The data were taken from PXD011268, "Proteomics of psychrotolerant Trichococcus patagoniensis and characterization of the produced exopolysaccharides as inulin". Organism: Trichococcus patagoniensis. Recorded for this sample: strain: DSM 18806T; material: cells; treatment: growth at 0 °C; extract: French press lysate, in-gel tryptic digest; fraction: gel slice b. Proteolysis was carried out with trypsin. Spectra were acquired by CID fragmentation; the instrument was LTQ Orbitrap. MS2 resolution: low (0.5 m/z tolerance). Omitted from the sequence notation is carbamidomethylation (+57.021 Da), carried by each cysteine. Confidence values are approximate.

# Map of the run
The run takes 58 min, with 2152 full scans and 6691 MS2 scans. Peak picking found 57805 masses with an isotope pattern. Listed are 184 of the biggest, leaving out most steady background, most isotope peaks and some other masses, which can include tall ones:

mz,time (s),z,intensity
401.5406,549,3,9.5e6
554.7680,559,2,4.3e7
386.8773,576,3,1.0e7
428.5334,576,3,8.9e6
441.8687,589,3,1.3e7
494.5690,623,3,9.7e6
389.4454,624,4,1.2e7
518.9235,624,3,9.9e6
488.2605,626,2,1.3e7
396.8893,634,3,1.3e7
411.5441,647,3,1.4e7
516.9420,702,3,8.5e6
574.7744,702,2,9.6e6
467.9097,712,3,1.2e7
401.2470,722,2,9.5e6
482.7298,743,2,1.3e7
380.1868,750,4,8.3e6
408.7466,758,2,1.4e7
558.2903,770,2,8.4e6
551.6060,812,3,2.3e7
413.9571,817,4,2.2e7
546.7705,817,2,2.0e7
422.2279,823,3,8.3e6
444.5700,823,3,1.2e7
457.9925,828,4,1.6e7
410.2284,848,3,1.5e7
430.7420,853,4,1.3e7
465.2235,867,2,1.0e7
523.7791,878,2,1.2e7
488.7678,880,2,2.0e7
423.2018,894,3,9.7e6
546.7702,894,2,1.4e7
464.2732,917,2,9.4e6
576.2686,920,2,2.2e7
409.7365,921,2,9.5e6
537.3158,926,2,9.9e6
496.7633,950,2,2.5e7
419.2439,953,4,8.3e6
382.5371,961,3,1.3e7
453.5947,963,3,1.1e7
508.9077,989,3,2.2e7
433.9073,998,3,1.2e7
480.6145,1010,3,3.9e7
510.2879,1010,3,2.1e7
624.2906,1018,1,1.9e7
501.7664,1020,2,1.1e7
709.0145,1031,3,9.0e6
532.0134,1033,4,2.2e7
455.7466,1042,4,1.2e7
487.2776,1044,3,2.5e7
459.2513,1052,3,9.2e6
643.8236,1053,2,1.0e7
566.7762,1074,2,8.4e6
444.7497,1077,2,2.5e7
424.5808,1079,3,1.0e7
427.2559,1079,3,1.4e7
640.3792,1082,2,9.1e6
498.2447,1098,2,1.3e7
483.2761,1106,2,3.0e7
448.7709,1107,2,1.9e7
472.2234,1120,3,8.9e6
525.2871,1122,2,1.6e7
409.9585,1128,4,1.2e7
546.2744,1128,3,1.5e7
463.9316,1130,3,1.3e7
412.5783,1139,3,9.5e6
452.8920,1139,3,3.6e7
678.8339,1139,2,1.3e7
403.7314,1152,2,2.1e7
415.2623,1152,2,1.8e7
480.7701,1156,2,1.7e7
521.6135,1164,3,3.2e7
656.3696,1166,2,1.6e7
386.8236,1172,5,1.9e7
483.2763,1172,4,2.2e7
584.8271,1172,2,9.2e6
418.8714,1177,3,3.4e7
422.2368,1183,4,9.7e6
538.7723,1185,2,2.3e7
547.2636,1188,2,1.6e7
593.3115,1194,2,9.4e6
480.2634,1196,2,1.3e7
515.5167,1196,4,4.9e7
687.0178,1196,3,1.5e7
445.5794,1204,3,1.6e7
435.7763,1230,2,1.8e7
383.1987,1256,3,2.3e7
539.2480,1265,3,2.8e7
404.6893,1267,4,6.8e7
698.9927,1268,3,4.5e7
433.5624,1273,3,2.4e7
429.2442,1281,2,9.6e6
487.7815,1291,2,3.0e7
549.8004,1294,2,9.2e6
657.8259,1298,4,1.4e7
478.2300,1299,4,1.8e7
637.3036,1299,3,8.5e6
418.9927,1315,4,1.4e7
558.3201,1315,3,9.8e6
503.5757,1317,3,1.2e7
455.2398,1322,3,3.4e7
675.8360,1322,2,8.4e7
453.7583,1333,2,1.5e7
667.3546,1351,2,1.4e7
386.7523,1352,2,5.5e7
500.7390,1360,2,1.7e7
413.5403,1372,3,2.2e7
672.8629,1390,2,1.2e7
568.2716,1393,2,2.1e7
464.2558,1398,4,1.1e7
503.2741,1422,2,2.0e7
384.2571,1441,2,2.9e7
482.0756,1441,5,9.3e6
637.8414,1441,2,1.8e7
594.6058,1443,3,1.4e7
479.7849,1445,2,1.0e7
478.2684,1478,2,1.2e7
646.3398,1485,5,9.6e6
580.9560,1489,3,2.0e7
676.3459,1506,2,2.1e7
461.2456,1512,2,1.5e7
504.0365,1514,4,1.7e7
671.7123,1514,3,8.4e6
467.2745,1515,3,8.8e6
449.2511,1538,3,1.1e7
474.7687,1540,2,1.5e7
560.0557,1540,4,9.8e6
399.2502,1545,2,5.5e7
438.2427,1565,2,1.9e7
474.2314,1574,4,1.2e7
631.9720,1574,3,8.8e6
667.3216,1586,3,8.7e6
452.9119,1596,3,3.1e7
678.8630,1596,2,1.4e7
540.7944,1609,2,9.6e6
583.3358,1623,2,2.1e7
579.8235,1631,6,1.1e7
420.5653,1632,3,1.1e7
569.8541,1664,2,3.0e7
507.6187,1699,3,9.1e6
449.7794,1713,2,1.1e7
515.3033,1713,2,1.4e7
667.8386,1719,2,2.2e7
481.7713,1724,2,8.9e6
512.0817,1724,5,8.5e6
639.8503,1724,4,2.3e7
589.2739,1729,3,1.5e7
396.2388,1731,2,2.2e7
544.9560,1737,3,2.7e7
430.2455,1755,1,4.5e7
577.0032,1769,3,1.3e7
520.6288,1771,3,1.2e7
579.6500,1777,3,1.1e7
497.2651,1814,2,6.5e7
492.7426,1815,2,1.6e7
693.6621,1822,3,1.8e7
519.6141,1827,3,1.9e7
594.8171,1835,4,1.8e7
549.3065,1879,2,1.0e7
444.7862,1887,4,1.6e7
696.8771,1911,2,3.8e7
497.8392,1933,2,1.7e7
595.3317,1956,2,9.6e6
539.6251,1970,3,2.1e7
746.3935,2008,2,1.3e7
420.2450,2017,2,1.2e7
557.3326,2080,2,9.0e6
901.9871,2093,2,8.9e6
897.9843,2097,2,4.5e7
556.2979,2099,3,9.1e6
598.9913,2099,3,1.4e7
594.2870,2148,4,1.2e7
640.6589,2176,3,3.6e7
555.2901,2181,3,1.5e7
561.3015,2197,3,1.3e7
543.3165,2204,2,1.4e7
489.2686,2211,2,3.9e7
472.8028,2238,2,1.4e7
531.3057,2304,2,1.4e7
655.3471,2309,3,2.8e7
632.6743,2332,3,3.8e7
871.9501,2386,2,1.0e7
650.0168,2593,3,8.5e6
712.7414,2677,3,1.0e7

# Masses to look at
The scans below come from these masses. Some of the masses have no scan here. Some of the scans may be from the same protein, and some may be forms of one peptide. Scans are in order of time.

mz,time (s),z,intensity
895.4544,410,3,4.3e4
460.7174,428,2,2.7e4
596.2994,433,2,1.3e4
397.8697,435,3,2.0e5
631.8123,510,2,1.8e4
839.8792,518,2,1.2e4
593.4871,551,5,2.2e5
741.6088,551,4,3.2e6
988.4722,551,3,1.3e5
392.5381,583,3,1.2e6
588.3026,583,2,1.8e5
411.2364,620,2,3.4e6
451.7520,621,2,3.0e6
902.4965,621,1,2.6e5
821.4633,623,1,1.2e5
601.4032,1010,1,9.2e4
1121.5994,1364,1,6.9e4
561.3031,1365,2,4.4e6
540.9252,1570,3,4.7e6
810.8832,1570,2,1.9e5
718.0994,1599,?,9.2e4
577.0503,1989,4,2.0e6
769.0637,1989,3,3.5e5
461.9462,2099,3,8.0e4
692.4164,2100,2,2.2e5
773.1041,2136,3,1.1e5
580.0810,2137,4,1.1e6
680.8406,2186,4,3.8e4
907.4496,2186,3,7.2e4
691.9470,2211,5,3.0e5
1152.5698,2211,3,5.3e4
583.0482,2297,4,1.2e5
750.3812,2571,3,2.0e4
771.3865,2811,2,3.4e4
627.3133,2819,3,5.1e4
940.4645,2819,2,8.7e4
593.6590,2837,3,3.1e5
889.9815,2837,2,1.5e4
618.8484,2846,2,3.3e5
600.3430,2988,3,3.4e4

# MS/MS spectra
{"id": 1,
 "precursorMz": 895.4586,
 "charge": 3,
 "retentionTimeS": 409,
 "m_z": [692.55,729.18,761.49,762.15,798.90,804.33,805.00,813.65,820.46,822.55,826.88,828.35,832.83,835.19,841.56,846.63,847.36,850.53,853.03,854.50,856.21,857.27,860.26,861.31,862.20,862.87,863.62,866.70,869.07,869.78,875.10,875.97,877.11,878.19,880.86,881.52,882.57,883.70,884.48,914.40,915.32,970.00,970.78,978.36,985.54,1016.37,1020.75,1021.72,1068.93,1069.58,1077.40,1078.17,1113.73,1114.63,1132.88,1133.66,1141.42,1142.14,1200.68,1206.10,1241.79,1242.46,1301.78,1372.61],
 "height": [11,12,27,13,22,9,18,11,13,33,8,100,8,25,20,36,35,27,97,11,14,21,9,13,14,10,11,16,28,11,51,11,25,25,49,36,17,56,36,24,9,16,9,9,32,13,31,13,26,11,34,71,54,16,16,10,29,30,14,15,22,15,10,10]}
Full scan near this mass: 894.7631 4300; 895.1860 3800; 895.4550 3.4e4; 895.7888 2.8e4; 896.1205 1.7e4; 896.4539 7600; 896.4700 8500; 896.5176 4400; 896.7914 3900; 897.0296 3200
What it could be:
#1 TTAEKNTNRPAQATSQAGQNRPNTK	almost certain
From: Translation initiation factor IF-2 (infB, A0A2T5IKA0)
Fragment ions: y23(3+) (828.35); y20(2+) (1077.40); y9 (985.54); y19(2+) (1020.75); b16(2+) (850.53); y16(2+) (835.19); y8 or b18(2+) (914.40); y23(2+) (1241.79); y22(2+) (1206.10); y11 (1200.68); b13(2+) (692.55); y12 (1301.78)

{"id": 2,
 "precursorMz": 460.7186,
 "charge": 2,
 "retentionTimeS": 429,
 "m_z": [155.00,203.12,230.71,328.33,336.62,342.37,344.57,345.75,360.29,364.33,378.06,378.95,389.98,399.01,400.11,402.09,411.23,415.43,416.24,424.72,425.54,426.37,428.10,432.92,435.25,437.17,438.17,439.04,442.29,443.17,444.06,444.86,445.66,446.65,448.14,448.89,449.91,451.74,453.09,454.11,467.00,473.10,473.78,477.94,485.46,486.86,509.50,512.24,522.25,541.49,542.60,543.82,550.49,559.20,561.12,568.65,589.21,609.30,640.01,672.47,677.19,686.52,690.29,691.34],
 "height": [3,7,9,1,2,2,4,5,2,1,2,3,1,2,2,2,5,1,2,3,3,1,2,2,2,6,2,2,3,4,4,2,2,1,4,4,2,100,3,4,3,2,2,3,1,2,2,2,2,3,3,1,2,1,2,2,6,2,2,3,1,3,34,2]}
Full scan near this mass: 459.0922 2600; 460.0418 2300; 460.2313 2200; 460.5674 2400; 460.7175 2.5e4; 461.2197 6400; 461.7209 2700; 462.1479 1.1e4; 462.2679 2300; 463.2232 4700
What it could be:
#1 VMTNDQGR	highly likely
From: Translation initiation factor IF-2 (infB, A0A2T5IKA0)
Fragment ions: prec-H2O(2+) (451.74); y6 (690.29); b2 (230.71); a2 (203.12); y5 (589.21); y3 (360.29); b5 (561.12); y6 M+1 (691.34)

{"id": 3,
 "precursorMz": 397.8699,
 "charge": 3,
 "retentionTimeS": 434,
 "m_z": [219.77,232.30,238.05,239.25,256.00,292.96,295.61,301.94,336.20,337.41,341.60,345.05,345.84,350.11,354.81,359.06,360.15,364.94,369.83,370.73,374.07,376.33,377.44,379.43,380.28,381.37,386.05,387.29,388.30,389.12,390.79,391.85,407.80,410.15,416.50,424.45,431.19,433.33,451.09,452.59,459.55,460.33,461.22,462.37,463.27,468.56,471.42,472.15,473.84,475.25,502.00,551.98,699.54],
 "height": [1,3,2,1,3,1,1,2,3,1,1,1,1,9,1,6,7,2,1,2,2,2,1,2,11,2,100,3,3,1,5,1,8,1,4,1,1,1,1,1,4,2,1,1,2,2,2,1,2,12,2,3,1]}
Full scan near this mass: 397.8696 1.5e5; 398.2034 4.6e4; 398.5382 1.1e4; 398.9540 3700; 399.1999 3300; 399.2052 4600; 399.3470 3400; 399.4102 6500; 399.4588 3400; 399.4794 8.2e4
What it could be:
#1 VRVM[Oxidation]TNDQGR	almost certain
From: Translation initiation factor IF-2 (infB, A0A2T5IKA0)
Fragment ions: y4 (475.25); b6-H2O(2+) (350.11); b7-H2O(2+) (407.80); y3 (360.15); y2 (232.30); b2 (256.00)

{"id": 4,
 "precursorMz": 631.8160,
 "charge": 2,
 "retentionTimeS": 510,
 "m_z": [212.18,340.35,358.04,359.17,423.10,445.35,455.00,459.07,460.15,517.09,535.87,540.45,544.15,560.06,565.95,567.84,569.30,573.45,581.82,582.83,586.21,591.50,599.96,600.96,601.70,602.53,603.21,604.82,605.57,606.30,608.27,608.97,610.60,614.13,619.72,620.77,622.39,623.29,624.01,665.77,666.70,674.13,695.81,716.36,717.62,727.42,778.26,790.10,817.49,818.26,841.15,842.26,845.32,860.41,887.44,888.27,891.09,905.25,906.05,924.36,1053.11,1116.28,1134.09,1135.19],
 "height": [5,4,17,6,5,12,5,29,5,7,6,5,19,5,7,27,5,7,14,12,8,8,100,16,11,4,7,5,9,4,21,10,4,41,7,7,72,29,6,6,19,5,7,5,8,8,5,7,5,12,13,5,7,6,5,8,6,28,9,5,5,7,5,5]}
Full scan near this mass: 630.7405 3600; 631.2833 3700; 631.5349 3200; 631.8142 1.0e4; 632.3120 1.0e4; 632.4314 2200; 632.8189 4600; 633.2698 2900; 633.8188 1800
What it could be:
#1 M[Oxidation]NRVDSVSPNK	almost certain
From: Translation initiation factor IF-2 (infB, A0A2T5IKA0)
Fragment ions: prec-H2O(2+) (622.39); b5-H2O (614.13); b8 (905.25); y5 (544.15); y3 (358.04); b7 (818.26); b8-NH3 (888.27); b4 (517.09); b10 (1116.28); y8 (845.32); y3 M+1 (359.17); y8(2+) (423.10)

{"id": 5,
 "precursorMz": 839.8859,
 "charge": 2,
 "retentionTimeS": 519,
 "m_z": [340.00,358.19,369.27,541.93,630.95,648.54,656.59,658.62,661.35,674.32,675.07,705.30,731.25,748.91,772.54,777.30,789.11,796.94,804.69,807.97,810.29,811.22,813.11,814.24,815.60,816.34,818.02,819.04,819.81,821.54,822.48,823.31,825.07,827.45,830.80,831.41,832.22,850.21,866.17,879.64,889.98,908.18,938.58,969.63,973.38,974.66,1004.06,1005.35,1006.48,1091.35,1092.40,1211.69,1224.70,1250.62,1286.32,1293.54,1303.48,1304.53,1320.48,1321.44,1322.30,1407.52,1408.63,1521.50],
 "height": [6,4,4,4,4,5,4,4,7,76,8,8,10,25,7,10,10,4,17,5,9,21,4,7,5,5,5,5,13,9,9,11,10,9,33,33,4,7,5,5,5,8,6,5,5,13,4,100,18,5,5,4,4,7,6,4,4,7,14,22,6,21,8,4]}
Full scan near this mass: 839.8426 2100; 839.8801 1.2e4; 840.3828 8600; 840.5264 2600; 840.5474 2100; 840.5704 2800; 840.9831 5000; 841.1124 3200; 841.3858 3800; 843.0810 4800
What it could be:
#1 SNRPSYGQN[Deamidated]SGGSNPR	almost certain
From: Translation initiation factor IF-2 (infB, A0A2T5IKA0)
Fragment ions: b9 (1005.35); y7 (674.32); prec-H2O(2+) (830.80); y13 (1321.44); b14 (1407.52); b9 M+1 (1006.48); y10 (974.66); y8 (789.11); b6 (705.30); b14 M+1 (1408.63); y13-NH3 (1304.53); y13(2+) (661.35); b3-H2O (340.00); y13 M+1 (1322.30); b13 (1293.54); b3 (358.19); y3-NH3 (369.27); y13-H2O (1303.48)

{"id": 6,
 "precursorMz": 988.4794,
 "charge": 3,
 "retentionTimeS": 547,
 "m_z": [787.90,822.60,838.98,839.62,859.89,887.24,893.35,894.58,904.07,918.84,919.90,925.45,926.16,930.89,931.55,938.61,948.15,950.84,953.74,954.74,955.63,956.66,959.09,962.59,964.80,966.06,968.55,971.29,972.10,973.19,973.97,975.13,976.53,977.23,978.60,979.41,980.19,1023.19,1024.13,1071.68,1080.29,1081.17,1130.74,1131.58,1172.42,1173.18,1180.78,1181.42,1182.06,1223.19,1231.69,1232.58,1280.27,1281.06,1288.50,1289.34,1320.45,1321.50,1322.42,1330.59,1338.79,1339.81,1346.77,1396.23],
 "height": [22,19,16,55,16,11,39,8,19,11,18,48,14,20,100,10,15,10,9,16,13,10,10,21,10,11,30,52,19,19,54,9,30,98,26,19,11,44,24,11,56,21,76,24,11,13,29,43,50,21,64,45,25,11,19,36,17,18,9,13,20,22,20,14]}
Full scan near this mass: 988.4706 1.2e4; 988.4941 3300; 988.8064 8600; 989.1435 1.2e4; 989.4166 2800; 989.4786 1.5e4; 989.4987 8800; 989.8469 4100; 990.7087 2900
What it could be:
#1 TANTNTTTNAPAKSNRPSYGQNSGGSNPR	almost certain
From: Translation initiation factor IF-2 (infB, A0A2T5IKA0)
Fragment ions: y22(2+) (1130.74); y24(2+) (1231.69); y21(2+) (1080.29); y16(2+) (839.62); y20(2+) (1023.19); y23(2+) (1181.42); y26(3+) (893.35); b27(2+) (1346.77); b16(2+) (822.60); y13 (1320.45); y27(2+) (1396.23)

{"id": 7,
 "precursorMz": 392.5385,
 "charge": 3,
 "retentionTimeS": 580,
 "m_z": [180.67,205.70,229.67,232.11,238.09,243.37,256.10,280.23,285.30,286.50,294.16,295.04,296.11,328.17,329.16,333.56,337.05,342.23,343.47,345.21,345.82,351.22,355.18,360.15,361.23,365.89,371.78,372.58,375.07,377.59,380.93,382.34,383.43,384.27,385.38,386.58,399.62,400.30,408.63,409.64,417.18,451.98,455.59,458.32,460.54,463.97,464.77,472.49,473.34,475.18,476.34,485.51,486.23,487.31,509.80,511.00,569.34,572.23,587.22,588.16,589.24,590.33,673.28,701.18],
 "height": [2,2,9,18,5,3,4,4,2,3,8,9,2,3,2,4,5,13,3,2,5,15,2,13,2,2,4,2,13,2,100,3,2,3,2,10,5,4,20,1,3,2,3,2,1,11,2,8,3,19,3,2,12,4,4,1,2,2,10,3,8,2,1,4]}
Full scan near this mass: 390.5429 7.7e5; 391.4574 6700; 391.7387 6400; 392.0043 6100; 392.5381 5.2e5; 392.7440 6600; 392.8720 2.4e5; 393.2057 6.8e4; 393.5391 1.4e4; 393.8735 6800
Compared with scan 3, this peptide measures about 15.99 Da lighter. The peaks in common include scan 3's b2, y2, y3 and y4.
What it could be:
#1 VRVMTNDQGR	almost certain
From: Translation initiation factor IF-2 (infB, A0A2T5IKA0)
Fragment ions: b7(2+) (408.63); y4 (475.18); y2 (232.11); b6(2+) (351.22); b6-H2O(2+) or y3-H2O (342.23); y3 (360.15); b4 (486.23); prec-H2O(3+) (386.58); b5 (587.22); y5(2+) (295.04); b5(2+) (294.16); y5 (589.24); y6(2+) (345.82); b2 (256.10); b4 M+1 (487.31); y4 M+1 (476.34); b5 M+1 (588.16); y3 M+1 (361.23); b3 (355.18); y5 M+1 (590.33)

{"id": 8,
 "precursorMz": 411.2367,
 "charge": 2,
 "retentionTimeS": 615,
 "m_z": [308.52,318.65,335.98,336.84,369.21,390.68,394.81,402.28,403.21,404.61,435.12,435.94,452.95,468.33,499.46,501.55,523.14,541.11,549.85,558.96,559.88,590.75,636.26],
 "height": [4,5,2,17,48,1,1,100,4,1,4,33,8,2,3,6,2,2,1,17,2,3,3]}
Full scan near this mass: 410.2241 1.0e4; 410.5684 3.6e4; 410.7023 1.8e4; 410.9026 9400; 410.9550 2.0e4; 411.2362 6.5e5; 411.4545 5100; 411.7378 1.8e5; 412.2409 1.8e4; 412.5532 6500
What it could be:
#1 QGPAVPPR	almost certain
From: Translation initiation factor IF-2 (infB, A0A2T5IKA0)
Fragment ions: prec-H2O(2+) (402.28); y3 (369.21); b5 (452.95); y6(2+) (318.65); b5-H2O (435.12); y6 (636.26); b4-H2O (335.98)

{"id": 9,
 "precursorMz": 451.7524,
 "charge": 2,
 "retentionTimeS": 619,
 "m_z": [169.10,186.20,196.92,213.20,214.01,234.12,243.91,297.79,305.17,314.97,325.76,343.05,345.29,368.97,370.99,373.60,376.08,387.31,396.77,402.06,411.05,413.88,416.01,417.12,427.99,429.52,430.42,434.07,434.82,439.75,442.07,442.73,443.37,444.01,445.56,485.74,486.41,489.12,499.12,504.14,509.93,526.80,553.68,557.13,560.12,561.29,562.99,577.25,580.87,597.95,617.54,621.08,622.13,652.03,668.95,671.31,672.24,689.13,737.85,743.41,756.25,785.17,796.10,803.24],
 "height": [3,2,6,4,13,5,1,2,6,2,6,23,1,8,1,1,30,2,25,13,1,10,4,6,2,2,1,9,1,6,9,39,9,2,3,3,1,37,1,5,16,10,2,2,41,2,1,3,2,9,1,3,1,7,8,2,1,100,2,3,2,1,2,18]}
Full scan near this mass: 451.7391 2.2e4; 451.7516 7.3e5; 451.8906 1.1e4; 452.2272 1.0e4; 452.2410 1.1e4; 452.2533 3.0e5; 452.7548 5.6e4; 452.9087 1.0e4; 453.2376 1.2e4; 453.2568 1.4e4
What it could be:
#1 VNEAIAASK	almost certain
From: Acetolactate synthase (C8U37_10844, A0A2T5IKX7)
Fragment ions: y7 (689.13); y6 (560.12); prec-H2O(2+) (442.73); y5 (489.12); y4 (376.08); b3 (343.05); y8 (803.24); b5-NH3 (509.93); y8(2+) (402.06); b2 (214.01); b4 (413.88); b6 (597.95); prec-NH3(2+) (443.37); b7 (668.95); b7-NH3 (652.03); y3 (305.17); b2-NH3 (196.92); y2 (234.12); b8 (756.25); a3 (314.97); y6 M+1 (561.29)

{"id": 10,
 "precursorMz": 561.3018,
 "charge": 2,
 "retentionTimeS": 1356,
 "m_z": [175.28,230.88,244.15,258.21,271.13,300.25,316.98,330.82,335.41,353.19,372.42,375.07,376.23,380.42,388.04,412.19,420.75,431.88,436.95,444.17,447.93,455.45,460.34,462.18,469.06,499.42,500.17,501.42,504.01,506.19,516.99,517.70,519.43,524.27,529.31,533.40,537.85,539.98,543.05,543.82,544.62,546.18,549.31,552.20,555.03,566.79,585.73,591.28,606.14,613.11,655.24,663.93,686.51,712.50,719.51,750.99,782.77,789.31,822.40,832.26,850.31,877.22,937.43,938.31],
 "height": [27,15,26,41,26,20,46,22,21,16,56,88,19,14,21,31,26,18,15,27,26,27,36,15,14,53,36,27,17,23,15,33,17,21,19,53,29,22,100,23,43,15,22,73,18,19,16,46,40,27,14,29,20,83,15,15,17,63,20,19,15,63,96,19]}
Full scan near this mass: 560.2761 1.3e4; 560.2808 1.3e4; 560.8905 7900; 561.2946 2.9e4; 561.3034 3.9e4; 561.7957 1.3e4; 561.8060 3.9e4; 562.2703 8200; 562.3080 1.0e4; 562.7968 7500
What it could be:
#1 LADAYGITAAR	highly likely
From: Acetolactate synthase (C8U37_10844, A0A2T5IKX7)
Fragment ions: y9 (937.43); prec-H2O(2+) (552.20); y3 (316.98); b6 (591.28); y8(2+) (412.19); y1 (175.28); y8 (822.40); b3 (300.25); y9 M+1 (938.31); b4-H2O (353.19)

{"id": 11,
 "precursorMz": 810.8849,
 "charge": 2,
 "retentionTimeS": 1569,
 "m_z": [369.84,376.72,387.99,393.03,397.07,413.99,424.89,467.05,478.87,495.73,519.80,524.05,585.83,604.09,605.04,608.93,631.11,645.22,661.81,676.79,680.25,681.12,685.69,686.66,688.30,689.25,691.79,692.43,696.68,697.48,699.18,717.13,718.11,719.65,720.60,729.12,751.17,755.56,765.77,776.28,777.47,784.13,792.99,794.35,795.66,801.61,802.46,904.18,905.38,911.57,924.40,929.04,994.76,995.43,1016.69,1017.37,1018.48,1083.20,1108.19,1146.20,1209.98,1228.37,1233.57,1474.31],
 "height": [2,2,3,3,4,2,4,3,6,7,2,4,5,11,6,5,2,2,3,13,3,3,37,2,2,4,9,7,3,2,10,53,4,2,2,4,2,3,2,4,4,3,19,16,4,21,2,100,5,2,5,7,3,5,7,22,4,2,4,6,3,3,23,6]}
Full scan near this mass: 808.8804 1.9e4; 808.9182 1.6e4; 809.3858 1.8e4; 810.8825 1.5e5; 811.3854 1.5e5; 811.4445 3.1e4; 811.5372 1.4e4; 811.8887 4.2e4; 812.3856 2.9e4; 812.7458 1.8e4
What it could be:
#1 YSHSEIPDSPDFVK	almost certain
From: Acetolactate synthase (C8U37_10844, A0A2T5IKX7)
Fragment ions: y8 (904.18); b6 (717.13); y12(2+) (685.69); y11 (1233.57); y9 (1017.37); prec-H2O(2+) (801.61); y12-H2O(2+) (676.79); b5 (604.09); b6-H2O (699.18); b8 (929.04); b13 (1474.31); y8 M+1 (905.38); b6 M+1 (718.11); a6 (689.25); y9 M+1 (1018.48); b3 (387.99); b11 (1228.37); y3 (393.03)

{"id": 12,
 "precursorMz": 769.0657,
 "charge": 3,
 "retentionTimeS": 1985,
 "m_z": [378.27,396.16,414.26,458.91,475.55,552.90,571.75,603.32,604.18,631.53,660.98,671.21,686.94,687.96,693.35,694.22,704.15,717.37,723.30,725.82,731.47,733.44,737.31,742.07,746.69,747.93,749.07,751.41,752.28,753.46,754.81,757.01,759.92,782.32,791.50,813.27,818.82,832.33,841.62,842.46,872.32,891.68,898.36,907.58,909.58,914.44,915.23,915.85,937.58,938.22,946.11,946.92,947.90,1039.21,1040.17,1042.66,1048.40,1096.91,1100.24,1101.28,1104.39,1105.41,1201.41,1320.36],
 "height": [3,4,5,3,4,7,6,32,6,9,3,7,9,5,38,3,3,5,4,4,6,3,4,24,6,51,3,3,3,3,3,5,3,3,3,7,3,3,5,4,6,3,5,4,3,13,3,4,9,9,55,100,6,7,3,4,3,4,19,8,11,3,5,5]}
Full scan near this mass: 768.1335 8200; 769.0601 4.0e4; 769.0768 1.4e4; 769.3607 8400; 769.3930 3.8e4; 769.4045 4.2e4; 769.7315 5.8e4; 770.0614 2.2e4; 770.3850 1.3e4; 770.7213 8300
What it could be:
#1 IDGKPITFLDTPGHAAFTTM[Oxidation]R	almost certain
From: Translation initiation factor IF-2 (infB, A0A2T5IKA0)
Fragment ions: y17(2+) (946.92); y19(3+) (693.35); y11(2+) (603.32); y6 (742.07); y10 (1104.39); y19-H2O(3+) (686.94); y17-H2O(2+) (937.58); y17(3+) (631.53); y7 (813.27); y5 (671.21); b8 (872.32); y13(2+) (717.37); y8(2+) (475.55); y10 M+1 (1105.41)

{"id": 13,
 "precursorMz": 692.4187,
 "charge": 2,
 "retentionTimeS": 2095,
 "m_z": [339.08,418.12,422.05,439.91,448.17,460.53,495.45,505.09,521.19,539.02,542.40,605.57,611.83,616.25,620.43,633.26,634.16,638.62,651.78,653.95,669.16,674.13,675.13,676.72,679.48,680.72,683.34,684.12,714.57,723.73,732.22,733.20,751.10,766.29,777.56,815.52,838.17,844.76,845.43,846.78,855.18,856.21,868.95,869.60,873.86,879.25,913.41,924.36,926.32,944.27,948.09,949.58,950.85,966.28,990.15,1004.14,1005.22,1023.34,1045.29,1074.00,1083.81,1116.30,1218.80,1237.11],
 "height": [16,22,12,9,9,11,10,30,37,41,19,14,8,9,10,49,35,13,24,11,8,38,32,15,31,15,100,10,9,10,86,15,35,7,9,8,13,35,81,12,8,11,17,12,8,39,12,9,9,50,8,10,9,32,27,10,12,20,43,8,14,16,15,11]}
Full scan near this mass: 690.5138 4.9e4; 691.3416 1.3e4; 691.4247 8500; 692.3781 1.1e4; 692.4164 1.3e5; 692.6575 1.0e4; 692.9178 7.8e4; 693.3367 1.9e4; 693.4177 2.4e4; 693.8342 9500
What it could be:
#1 GPIATVLVQSGTLK	almost certain
From: Translation initiation factor IF-2 (infB, A0A2T5IKA0)
Fragment ions: prec-H2O(2+) (683.34); y7 (732.22); y8 (845.43); y9 (944.27); y6 (633.26); y10 (1045.29); b6 (539.02); b9 (879.25); b6-H2O (521.19); b8 (751.10); b10 (966.28); y5 (505.09); y4 (418.12); b11 (1023.34); y11 (1116.30); b4 (339.08); b11-H2O (1005.22); b5-H2O (422.05); y9-H2O (926.32); b5 (439.91); b10-H2O (948.09)

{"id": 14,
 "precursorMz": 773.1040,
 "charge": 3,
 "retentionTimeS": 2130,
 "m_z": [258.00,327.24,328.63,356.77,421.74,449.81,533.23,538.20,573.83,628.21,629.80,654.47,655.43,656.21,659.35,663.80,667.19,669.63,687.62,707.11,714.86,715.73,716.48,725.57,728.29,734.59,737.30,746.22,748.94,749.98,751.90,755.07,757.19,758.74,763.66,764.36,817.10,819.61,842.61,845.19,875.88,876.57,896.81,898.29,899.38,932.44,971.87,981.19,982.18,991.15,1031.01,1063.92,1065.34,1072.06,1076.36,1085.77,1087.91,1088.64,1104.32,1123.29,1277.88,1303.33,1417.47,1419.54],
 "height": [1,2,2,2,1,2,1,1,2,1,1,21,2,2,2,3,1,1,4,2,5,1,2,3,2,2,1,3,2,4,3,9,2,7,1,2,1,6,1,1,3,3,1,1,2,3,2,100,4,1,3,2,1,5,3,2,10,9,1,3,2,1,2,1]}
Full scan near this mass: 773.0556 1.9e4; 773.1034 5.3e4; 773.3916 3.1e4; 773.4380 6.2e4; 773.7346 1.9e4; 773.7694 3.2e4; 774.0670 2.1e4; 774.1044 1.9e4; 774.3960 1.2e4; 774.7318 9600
What it could be:
#1 AADVPIIVAVNKIDKPTANPDR	almost certain
From: Translation initiation factor IF-2 (infB, A0A2T5IKA0)
Fragment ions: y18(2+) (981.19); y18(3+) (654.47); y20(2+) (1087.91); y15(2+) (819.61); b21(2+) (1072.06); y19(3+) (687.62); y16(2+) (875.88); y17(2+) (932.44); y13-H2O(2+) (725.57)

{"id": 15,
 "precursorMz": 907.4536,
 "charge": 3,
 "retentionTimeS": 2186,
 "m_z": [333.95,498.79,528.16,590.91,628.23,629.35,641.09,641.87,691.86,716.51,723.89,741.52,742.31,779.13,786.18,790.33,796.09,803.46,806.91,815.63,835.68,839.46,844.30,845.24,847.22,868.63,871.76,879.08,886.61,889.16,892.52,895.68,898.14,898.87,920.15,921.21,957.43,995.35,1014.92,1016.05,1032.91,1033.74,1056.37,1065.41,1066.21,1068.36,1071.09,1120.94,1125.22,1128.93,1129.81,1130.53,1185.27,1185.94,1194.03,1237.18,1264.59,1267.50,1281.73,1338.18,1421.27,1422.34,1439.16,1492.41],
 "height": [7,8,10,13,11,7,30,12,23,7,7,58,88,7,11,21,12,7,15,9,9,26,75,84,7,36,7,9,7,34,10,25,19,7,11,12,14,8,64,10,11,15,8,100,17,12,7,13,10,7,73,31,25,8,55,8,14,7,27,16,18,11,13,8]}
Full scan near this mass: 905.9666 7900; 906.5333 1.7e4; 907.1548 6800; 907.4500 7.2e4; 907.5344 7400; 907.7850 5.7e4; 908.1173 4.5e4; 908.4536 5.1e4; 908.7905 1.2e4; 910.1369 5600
What it could be:
#1 DAFQETDIIGM[Oxidation]TTPVTKYNYQIR	almost certain
From: Acetolactate synthase (C8U37_10844, A0A2T5IKX7)
Fragment ions: y18(2+) (1065.41); y12(2+) (742.31); y21(3+) (845.24); y14(2+) (844.30); y19(2+) (1129.81); y17(2+) (1014.92); y20(2+) (1194.03); b16(2+) (868.63); y10(2+) (641.09); b6 or y11(2+) (691.86); b13-H2O (1421.27); b12 (1338.18); b7 (806.91); y16(2+) (957.43); y19-H2O(2+) (1120.94); b5 (590.91); b13 (1439.16); y20(3+) (796.09); b13-H2O M+1 (1422.34); b8 (920.15); y13(2+) (815.63); b11 (1237.18); y18-H2O(2+) (1056.37); y21(2+) (1267.50); b19(2+) (1071.09); b3 (333.95); a7 (779.13)

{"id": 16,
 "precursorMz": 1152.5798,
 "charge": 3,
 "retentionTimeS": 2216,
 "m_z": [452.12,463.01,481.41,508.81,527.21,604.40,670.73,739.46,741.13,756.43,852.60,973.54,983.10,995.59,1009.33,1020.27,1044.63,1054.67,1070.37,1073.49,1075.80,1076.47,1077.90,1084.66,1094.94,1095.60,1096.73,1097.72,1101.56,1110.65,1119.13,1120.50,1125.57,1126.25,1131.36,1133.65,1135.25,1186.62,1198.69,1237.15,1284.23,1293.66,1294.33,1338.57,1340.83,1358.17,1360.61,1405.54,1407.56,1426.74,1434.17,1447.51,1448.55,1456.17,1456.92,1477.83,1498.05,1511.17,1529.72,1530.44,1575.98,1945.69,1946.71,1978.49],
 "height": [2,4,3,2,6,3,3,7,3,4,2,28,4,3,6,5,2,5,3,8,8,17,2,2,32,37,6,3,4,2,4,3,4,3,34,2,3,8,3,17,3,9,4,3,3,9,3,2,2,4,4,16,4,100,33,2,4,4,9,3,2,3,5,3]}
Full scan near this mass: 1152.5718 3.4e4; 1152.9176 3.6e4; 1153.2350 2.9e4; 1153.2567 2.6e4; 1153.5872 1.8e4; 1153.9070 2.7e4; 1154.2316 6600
What it could be:
#1 TAGPAM[Oxidation]PVEITGLNAAPQAGDHFVVFEDEKTAR	almost certain
From: Translation initiation factor IF-2 (infB, A0A2T5IKA0)
Fragment ions: y27(2+) (1456.17); y31(3+) (1095.60); b32(3+) or y9 (1094.94); y17(2+) (973.54); y23(2+) (1237.15); y30(3+) or y9-H2O (1076.47); y27-H2O(2+) (1447.51); y24(2+) (1293.66); y25(2+) (1358.17); y28(2+) (1529.72); y22(2+) (1186.62); y12(2+) (739.46); y18(2+) (1009.33); b6-H2O (527.21); b28(2+) (1426.74); y20(2+) (1101.56); y8 (995.59); y5 (604.40); b11 (1084.66); y12 (1477.83); y19(2+) (1044.63)

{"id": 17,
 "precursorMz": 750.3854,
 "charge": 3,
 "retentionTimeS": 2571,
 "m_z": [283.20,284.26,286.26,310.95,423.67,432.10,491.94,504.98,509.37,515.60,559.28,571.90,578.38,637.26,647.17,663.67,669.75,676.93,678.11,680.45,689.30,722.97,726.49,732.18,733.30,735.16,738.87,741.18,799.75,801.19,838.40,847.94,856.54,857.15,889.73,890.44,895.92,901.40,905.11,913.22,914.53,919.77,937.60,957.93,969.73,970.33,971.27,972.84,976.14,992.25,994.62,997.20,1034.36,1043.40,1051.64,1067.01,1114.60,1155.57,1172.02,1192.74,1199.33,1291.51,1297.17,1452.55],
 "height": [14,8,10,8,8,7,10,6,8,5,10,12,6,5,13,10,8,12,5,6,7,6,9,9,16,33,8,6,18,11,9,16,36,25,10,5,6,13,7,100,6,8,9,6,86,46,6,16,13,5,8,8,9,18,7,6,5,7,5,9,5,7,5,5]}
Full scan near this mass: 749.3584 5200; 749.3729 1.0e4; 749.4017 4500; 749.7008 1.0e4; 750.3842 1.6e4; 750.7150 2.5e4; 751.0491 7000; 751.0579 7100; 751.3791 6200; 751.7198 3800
What it could be:
#1 YFILNNEVLGM[Oxidation]VHQWQNK	more likely than not
From: Acetolactate synthase (C8U37_10844, A0A2T5IKX7), if the peptide is right
Fragment ions: y15(2+) (913.22); y16(2+) (969.73); y14(2+) (856.54); y13(2+) (799.75); y14-H2O(2+) (847.94); a2 (283.20); y16(3+) or b11-H2O(2+) (647.17); y14(3+) (571.90); b14(2+) (838.40); b2 (310.95); a4 (509.37)

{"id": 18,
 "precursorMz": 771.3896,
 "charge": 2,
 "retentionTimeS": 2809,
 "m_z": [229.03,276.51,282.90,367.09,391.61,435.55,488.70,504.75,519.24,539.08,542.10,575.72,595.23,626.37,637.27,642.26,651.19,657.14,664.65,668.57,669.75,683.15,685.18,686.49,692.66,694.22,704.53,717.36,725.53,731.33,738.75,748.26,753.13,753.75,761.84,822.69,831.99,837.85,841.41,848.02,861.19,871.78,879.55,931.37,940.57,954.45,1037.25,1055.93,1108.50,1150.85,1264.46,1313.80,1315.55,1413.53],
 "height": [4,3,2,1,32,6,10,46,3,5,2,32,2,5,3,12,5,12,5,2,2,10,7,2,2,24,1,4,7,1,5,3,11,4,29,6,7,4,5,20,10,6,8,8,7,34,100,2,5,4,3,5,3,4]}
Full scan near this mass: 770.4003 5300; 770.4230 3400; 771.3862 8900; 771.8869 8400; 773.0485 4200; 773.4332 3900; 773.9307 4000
What it could be:
#1 DLYIPVFGPDSYR	almost certain
From: Oligopeptide transport system substrate-binding protein (C8U37_11057, A0A2T5IJY6)
Fragment ions: y9 (1037.25); y10(2+) (575.72); y6 (694.22); y11(2+) (657.14); b6-H2O (683.15); y8 (940.57); y7 (841.41); b2 (229.03); y9(2+) (519.24); y5 (637.27)

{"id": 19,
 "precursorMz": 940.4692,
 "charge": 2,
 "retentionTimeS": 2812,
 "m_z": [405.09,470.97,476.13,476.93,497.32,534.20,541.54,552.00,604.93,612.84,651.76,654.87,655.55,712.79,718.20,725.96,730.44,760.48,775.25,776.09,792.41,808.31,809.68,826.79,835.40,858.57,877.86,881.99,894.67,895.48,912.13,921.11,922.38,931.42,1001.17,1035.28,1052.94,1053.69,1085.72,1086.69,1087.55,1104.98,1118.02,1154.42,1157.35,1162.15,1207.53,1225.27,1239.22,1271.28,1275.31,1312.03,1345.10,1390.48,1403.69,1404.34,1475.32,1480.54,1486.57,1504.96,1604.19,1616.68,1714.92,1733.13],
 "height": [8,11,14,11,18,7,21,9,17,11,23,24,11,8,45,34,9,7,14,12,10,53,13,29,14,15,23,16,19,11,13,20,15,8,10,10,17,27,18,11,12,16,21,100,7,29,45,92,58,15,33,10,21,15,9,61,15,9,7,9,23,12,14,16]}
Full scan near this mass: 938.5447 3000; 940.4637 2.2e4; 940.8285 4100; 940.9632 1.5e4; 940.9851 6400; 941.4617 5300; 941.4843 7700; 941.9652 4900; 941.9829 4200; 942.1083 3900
What it could be:
#1 DALELLATDYGIEAEEK	almost certain
From: Translation initiation factor IF-2 (infB, A0A2T5IKA0)
Fragment ions: y10 (1154.42); y11 (1225.27); b13 (1404.34); y6 (718.20); b7 or y13(2+) (725.96); b12 (1275.31); b11 (1162.15); b6 (654.87); y8-NH3 (921.11); y5 (604.93); b14 (1475.32); y7 (775.25); y4 (476.13); y3 (405.09); prec-H2O(2+) (931.42)

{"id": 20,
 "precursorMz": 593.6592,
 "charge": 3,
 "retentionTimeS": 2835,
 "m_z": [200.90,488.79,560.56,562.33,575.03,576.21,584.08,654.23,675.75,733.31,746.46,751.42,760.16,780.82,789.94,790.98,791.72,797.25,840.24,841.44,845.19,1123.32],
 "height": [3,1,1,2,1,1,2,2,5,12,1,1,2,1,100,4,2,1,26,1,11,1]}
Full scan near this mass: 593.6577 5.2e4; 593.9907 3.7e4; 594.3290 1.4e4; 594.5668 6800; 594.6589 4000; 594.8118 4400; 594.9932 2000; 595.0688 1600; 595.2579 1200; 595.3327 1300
What it could be:
#1 VTLDNLFSSLKDGELK	highly likely
From: Translation initiation factor IF-2 (infB, A0A2T5IKA0)
Fragment ions: y14(2+) (789.94); y15(2+) (840.24); y13(2+) (733.31); y12(2+) (675.75); b2 (200.90); b14(2+) (760.16); y10(2+) (562.33)

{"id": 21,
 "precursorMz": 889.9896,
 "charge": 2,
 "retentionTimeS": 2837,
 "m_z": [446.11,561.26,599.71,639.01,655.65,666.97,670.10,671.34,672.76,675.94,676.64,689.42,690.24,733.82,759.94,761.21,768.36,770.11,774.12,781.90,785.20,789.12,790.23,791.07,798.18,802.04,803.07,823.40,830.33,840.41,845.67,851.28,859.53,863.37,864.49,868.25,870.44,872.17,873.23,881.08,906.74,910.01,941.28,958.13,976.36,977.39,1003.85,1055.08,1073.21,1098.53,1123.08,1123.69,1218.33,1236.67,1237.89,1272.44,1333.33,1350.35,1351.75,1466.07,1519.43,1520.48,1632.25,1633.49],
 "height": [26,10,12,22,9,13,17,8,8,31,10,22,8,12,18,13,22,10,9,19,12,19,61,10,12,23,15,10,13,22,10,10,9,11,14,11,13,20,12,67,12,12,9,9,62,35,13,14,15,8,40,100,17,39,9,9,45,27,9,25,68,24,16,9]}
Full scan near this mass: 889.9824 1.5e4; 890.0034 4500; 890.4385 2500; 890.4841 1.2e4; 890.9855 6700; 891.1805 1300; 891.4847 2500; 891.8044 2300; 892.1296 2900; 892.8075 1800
Same neutral mass as scan 20, in a different charge state and at about the same time. Shared peaks include scan 20's y12(2+), y14(2+) and y15(2+).
What it could be:
#1 VTLDNLFSSLKDGELK	almost certain
From: Translation initiation factor IF-2 (infB, A0A2T5IKA0)
Fragment ions: y10 (1123.69); b14 (1519.43); prec-H2O(2+) (881.08); y9 (976.36); y14(2+) (790.23); b12 (1333.33); y11 (1236.67); y12(2+) (675.94); y12 (1350.35); y4 (446.11); b14 M+1 (1520.48); y6 (689.42); y15(2+) (840.41); b7-H2O or y7-NH3 (785.20); y5 (561.26); y6 M+1 (690.24)

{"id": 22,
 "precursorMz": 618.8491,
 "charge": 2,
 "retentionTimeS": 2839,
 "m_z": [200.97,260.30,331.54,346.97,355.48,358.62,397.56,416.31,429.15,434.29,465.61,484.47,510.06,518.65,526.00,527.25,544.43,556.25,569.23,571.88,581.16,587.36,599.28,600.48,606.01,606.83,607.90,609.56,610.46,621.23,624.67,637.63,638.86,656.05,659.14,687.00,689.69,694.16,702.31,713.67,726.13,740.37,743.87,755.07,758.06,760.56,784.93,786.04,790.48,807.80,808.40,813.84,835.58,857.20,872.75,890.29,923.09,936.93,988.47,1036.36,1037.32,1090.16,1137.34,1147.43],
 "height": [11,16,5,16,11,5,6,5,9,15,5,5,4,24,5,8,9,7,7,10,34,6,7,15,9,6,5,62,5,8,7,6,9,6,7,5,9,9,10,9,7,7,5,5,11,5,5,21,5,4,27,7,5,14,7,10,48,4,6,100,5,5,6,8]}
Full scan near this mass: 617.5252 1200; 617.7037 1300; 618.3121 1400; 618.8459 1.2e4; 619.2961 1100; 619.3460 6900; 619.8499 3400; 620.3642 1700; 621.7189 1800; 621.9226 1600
Relative to scan 20, the neutral mass is about 542.27 Da lighter. The peaks in common include that scan's b2. Shifted by that mass, divided by the ion's charge: that scan's y14(2+) to 518.65 (y9(2+) here), y15(2+) to 569.23 (y10(2+) here).
What it could be:
#1 VTLDNLFSSLK	almost certain
From: Translation initiation factor IF-2 (infB, A0A2T5IKA0)
Fragment ions: y9 (1036.36); prec-H2O(2+) (609.56); y8 (923.09); y5 (581.16); y7 (808.40); y9(2+) (518.65); y2 (260.30); y3 (346.97); y4 (434.29); b2 (200.97); b8 (890.29); b4 (429.15); y6 (694.16); y10(2+) (569.23); y10 (1137.34); b6 (656.05); y9 M+1 (1037.32); b5-NH3 (526.00)

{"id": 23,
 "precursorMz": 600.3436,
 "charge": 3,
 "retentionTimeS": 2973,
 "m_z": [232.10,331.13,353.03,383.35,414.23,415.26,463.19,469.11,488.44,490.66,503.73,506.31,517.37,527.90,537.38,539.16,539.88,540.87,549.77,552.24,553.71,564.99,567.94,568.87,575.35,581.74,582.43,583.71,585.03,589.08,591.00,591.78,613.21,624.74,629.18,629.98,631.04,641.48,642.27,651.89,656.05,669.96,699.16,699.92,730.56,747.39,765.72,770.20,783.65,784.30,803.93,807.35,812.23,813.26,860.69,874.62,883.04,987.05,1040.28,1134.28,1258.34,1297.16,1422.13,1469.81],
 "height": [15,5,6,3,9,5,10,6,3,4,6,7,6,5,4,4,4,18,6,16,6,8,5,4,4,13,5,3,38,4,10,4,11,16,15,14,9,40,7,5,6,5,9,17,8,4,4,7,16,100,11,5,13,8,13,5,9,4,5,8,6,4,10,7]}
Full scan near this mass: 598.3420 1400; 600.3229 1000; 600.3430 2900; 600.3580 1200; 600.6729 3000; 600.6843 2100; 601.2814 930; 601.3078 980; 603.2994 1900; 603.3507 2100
What it could be:
#1 KAAPAIIFIDEIDAVGR	almost certain
From: ATP-dependent zinc metalloprotease FtsH (ftsH, A0A2T5IPB1)
Fragment ions: b15(2+) (784.30); b12(2+) (641.48); b11(2+) (585.03); b6 (552.24); y11(2+) (624.74); y2 (232.10); b8 (812.23); y6-NH3 (613.21); b16-H2O(2+) (803.93); b9(2+) (463.19); b13(2+) (699.16); b8 M+1 (813.26); y10 (1134.28); b10 (1040.28); y3 (331.13); y10(2+) (567.94)

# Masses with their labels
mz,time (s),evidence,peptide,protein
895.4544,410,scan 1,TTAEKNTNRPAQATSQAGQNRPNTK,infB
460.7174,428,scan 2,VMTNDQGR,infB
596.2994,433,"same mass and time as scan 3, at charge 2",VRVM[Oxidation]TNDQGR,infB
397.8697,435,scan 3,VRVM[Oxidation]TNDQGR,infB
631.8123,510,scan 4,M[Oxidation]NRVDSVSPNK,infB
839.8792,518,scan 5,SNRPSYGQN[Deamidated]SGGSNPR,infB
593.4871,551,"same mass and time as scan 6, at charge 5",TANTNTTTNAPAKSNRPSYGQNSGGSNPR,infB
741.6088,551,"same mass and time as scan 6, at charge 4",TANTNTTTNAPAKSNRPSYGQNSGGSNPR,infB
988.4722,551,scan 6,TANTNTTTNAPAKSNRPSYGQNSGGSNPR,infB
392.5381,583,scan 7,VRVMTNDQGR,infB
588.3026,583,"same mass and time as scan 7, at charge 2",VRVMTNDQGR,infB
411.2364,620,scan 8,QGPAVPPR,infB
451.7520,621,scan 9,VNEAIAASK,Acetolactate synthase (A0A2T5IKX7)
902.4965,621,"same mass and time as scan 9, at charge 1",VNEAIAASK,Acetolactate synthase (A0A2T5IKX7)
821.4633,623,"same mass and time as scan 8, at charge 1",QGPAVPPR,infB
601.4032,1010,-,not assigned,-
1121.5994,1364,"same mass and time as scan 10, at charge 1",LADAYGITAAR,Acetolactate synthase (A0A2T5IKX7)
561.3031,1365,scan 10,LADAYGITAAR,Acetolactate synthase (A0A2T5IKX7)
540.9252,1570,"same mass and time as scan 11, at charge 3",YSHSEIPDSPDFVK,Acetolactate synthase (A0A2T5IKX7)
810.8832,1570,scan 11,YSHSEIPDSPDFVK,Acetolactate synthase (A0A2T5IKX7)
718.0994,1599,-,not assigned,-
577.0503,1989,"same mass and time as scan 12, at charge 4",IDGKPITFLDTPGHAAFTTM[Oxidation]R,infB
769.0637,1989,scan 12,IDGKPITFLDTPGHAAFTTM[Oxidation]R,infB
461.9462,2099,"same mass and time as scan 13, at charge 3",GPIATVLVQSGTLK,infB
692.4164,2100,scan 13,GPIATVLVQSGTLK,infB
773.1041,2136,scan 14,AADVPIIVAVNKIDKPTANPDR,infB
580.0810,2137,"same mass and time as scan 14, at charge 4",AADVPIIVAVNKIDKPTANPDR,infB
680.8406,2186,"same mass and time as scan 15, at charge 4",DAFQETDIIGM[Oxidation]TTPVTKYNYQIR,Acetolactate synthase (A0A2T5IKX7)
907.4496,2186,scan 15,DAFQETDIIGM[Oxidation]TTPVTKYNYQIR,Acetolactate synthase (A0A2T5IKX7)
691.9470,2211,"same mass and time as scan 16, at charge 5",TAGPAM[Oxidation]PVEITGLNAAPQAGDHFVVFEDEKTAR,infB
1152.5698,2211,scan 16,TAGPAM[Oxidation]PVEITGLNAAPQAGDHFVVFEDEKTAR,infB
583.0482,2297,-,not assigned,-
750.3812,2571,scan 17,YFILNNEVLGM[Oxidation]VHQWQNK (uncertain),"Acetolactate synthase (A0A2T5IKX7), if the peptide is right"
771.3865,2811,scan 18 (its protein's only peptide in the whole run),DLYIPVFGPDSYR,Oligopeptide transport system substrate-binding protein (A0A2T5IJY6) (rests on one peptide)
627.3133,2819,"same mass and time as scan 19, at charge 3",DALELLATDYGIEAEEK,infB
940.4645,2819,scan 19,DALELLATDYGIEAEEK,infB
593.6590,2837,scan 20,VTLDNLFSSLKDGELK,infB
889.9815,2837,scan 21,VTLDNLFSSLKDGELK,infB
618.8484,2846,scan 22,VTLDNLFSSLK,infB
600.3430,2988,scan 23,KAAPAIIFIDEIDAVGR,ftsH

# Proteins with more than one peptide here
- Scans 1, 2, 3, 4, 5, 6, 7, 8, 12, 13, 14, 16, 19, 20, 21 and 22: 14 peptides of Translation initiation factor IF-2 (infB, A0A2T5IKA0). These scans cover residues 123-158, 167-195, 222-229, 280-296, 365-385, 418-439, 509-522, 536-545, 549-581 and 602-617 of its 817 residues.
- Scans 9, 10, 11 and 15: 4 peptides of Acetolactate synthase (C8U37_10844, A0A2T5IKX7). These scans cover residues 116-138, 204-212 and 493-517 of its 566 residues. Scan 17 may belong here too.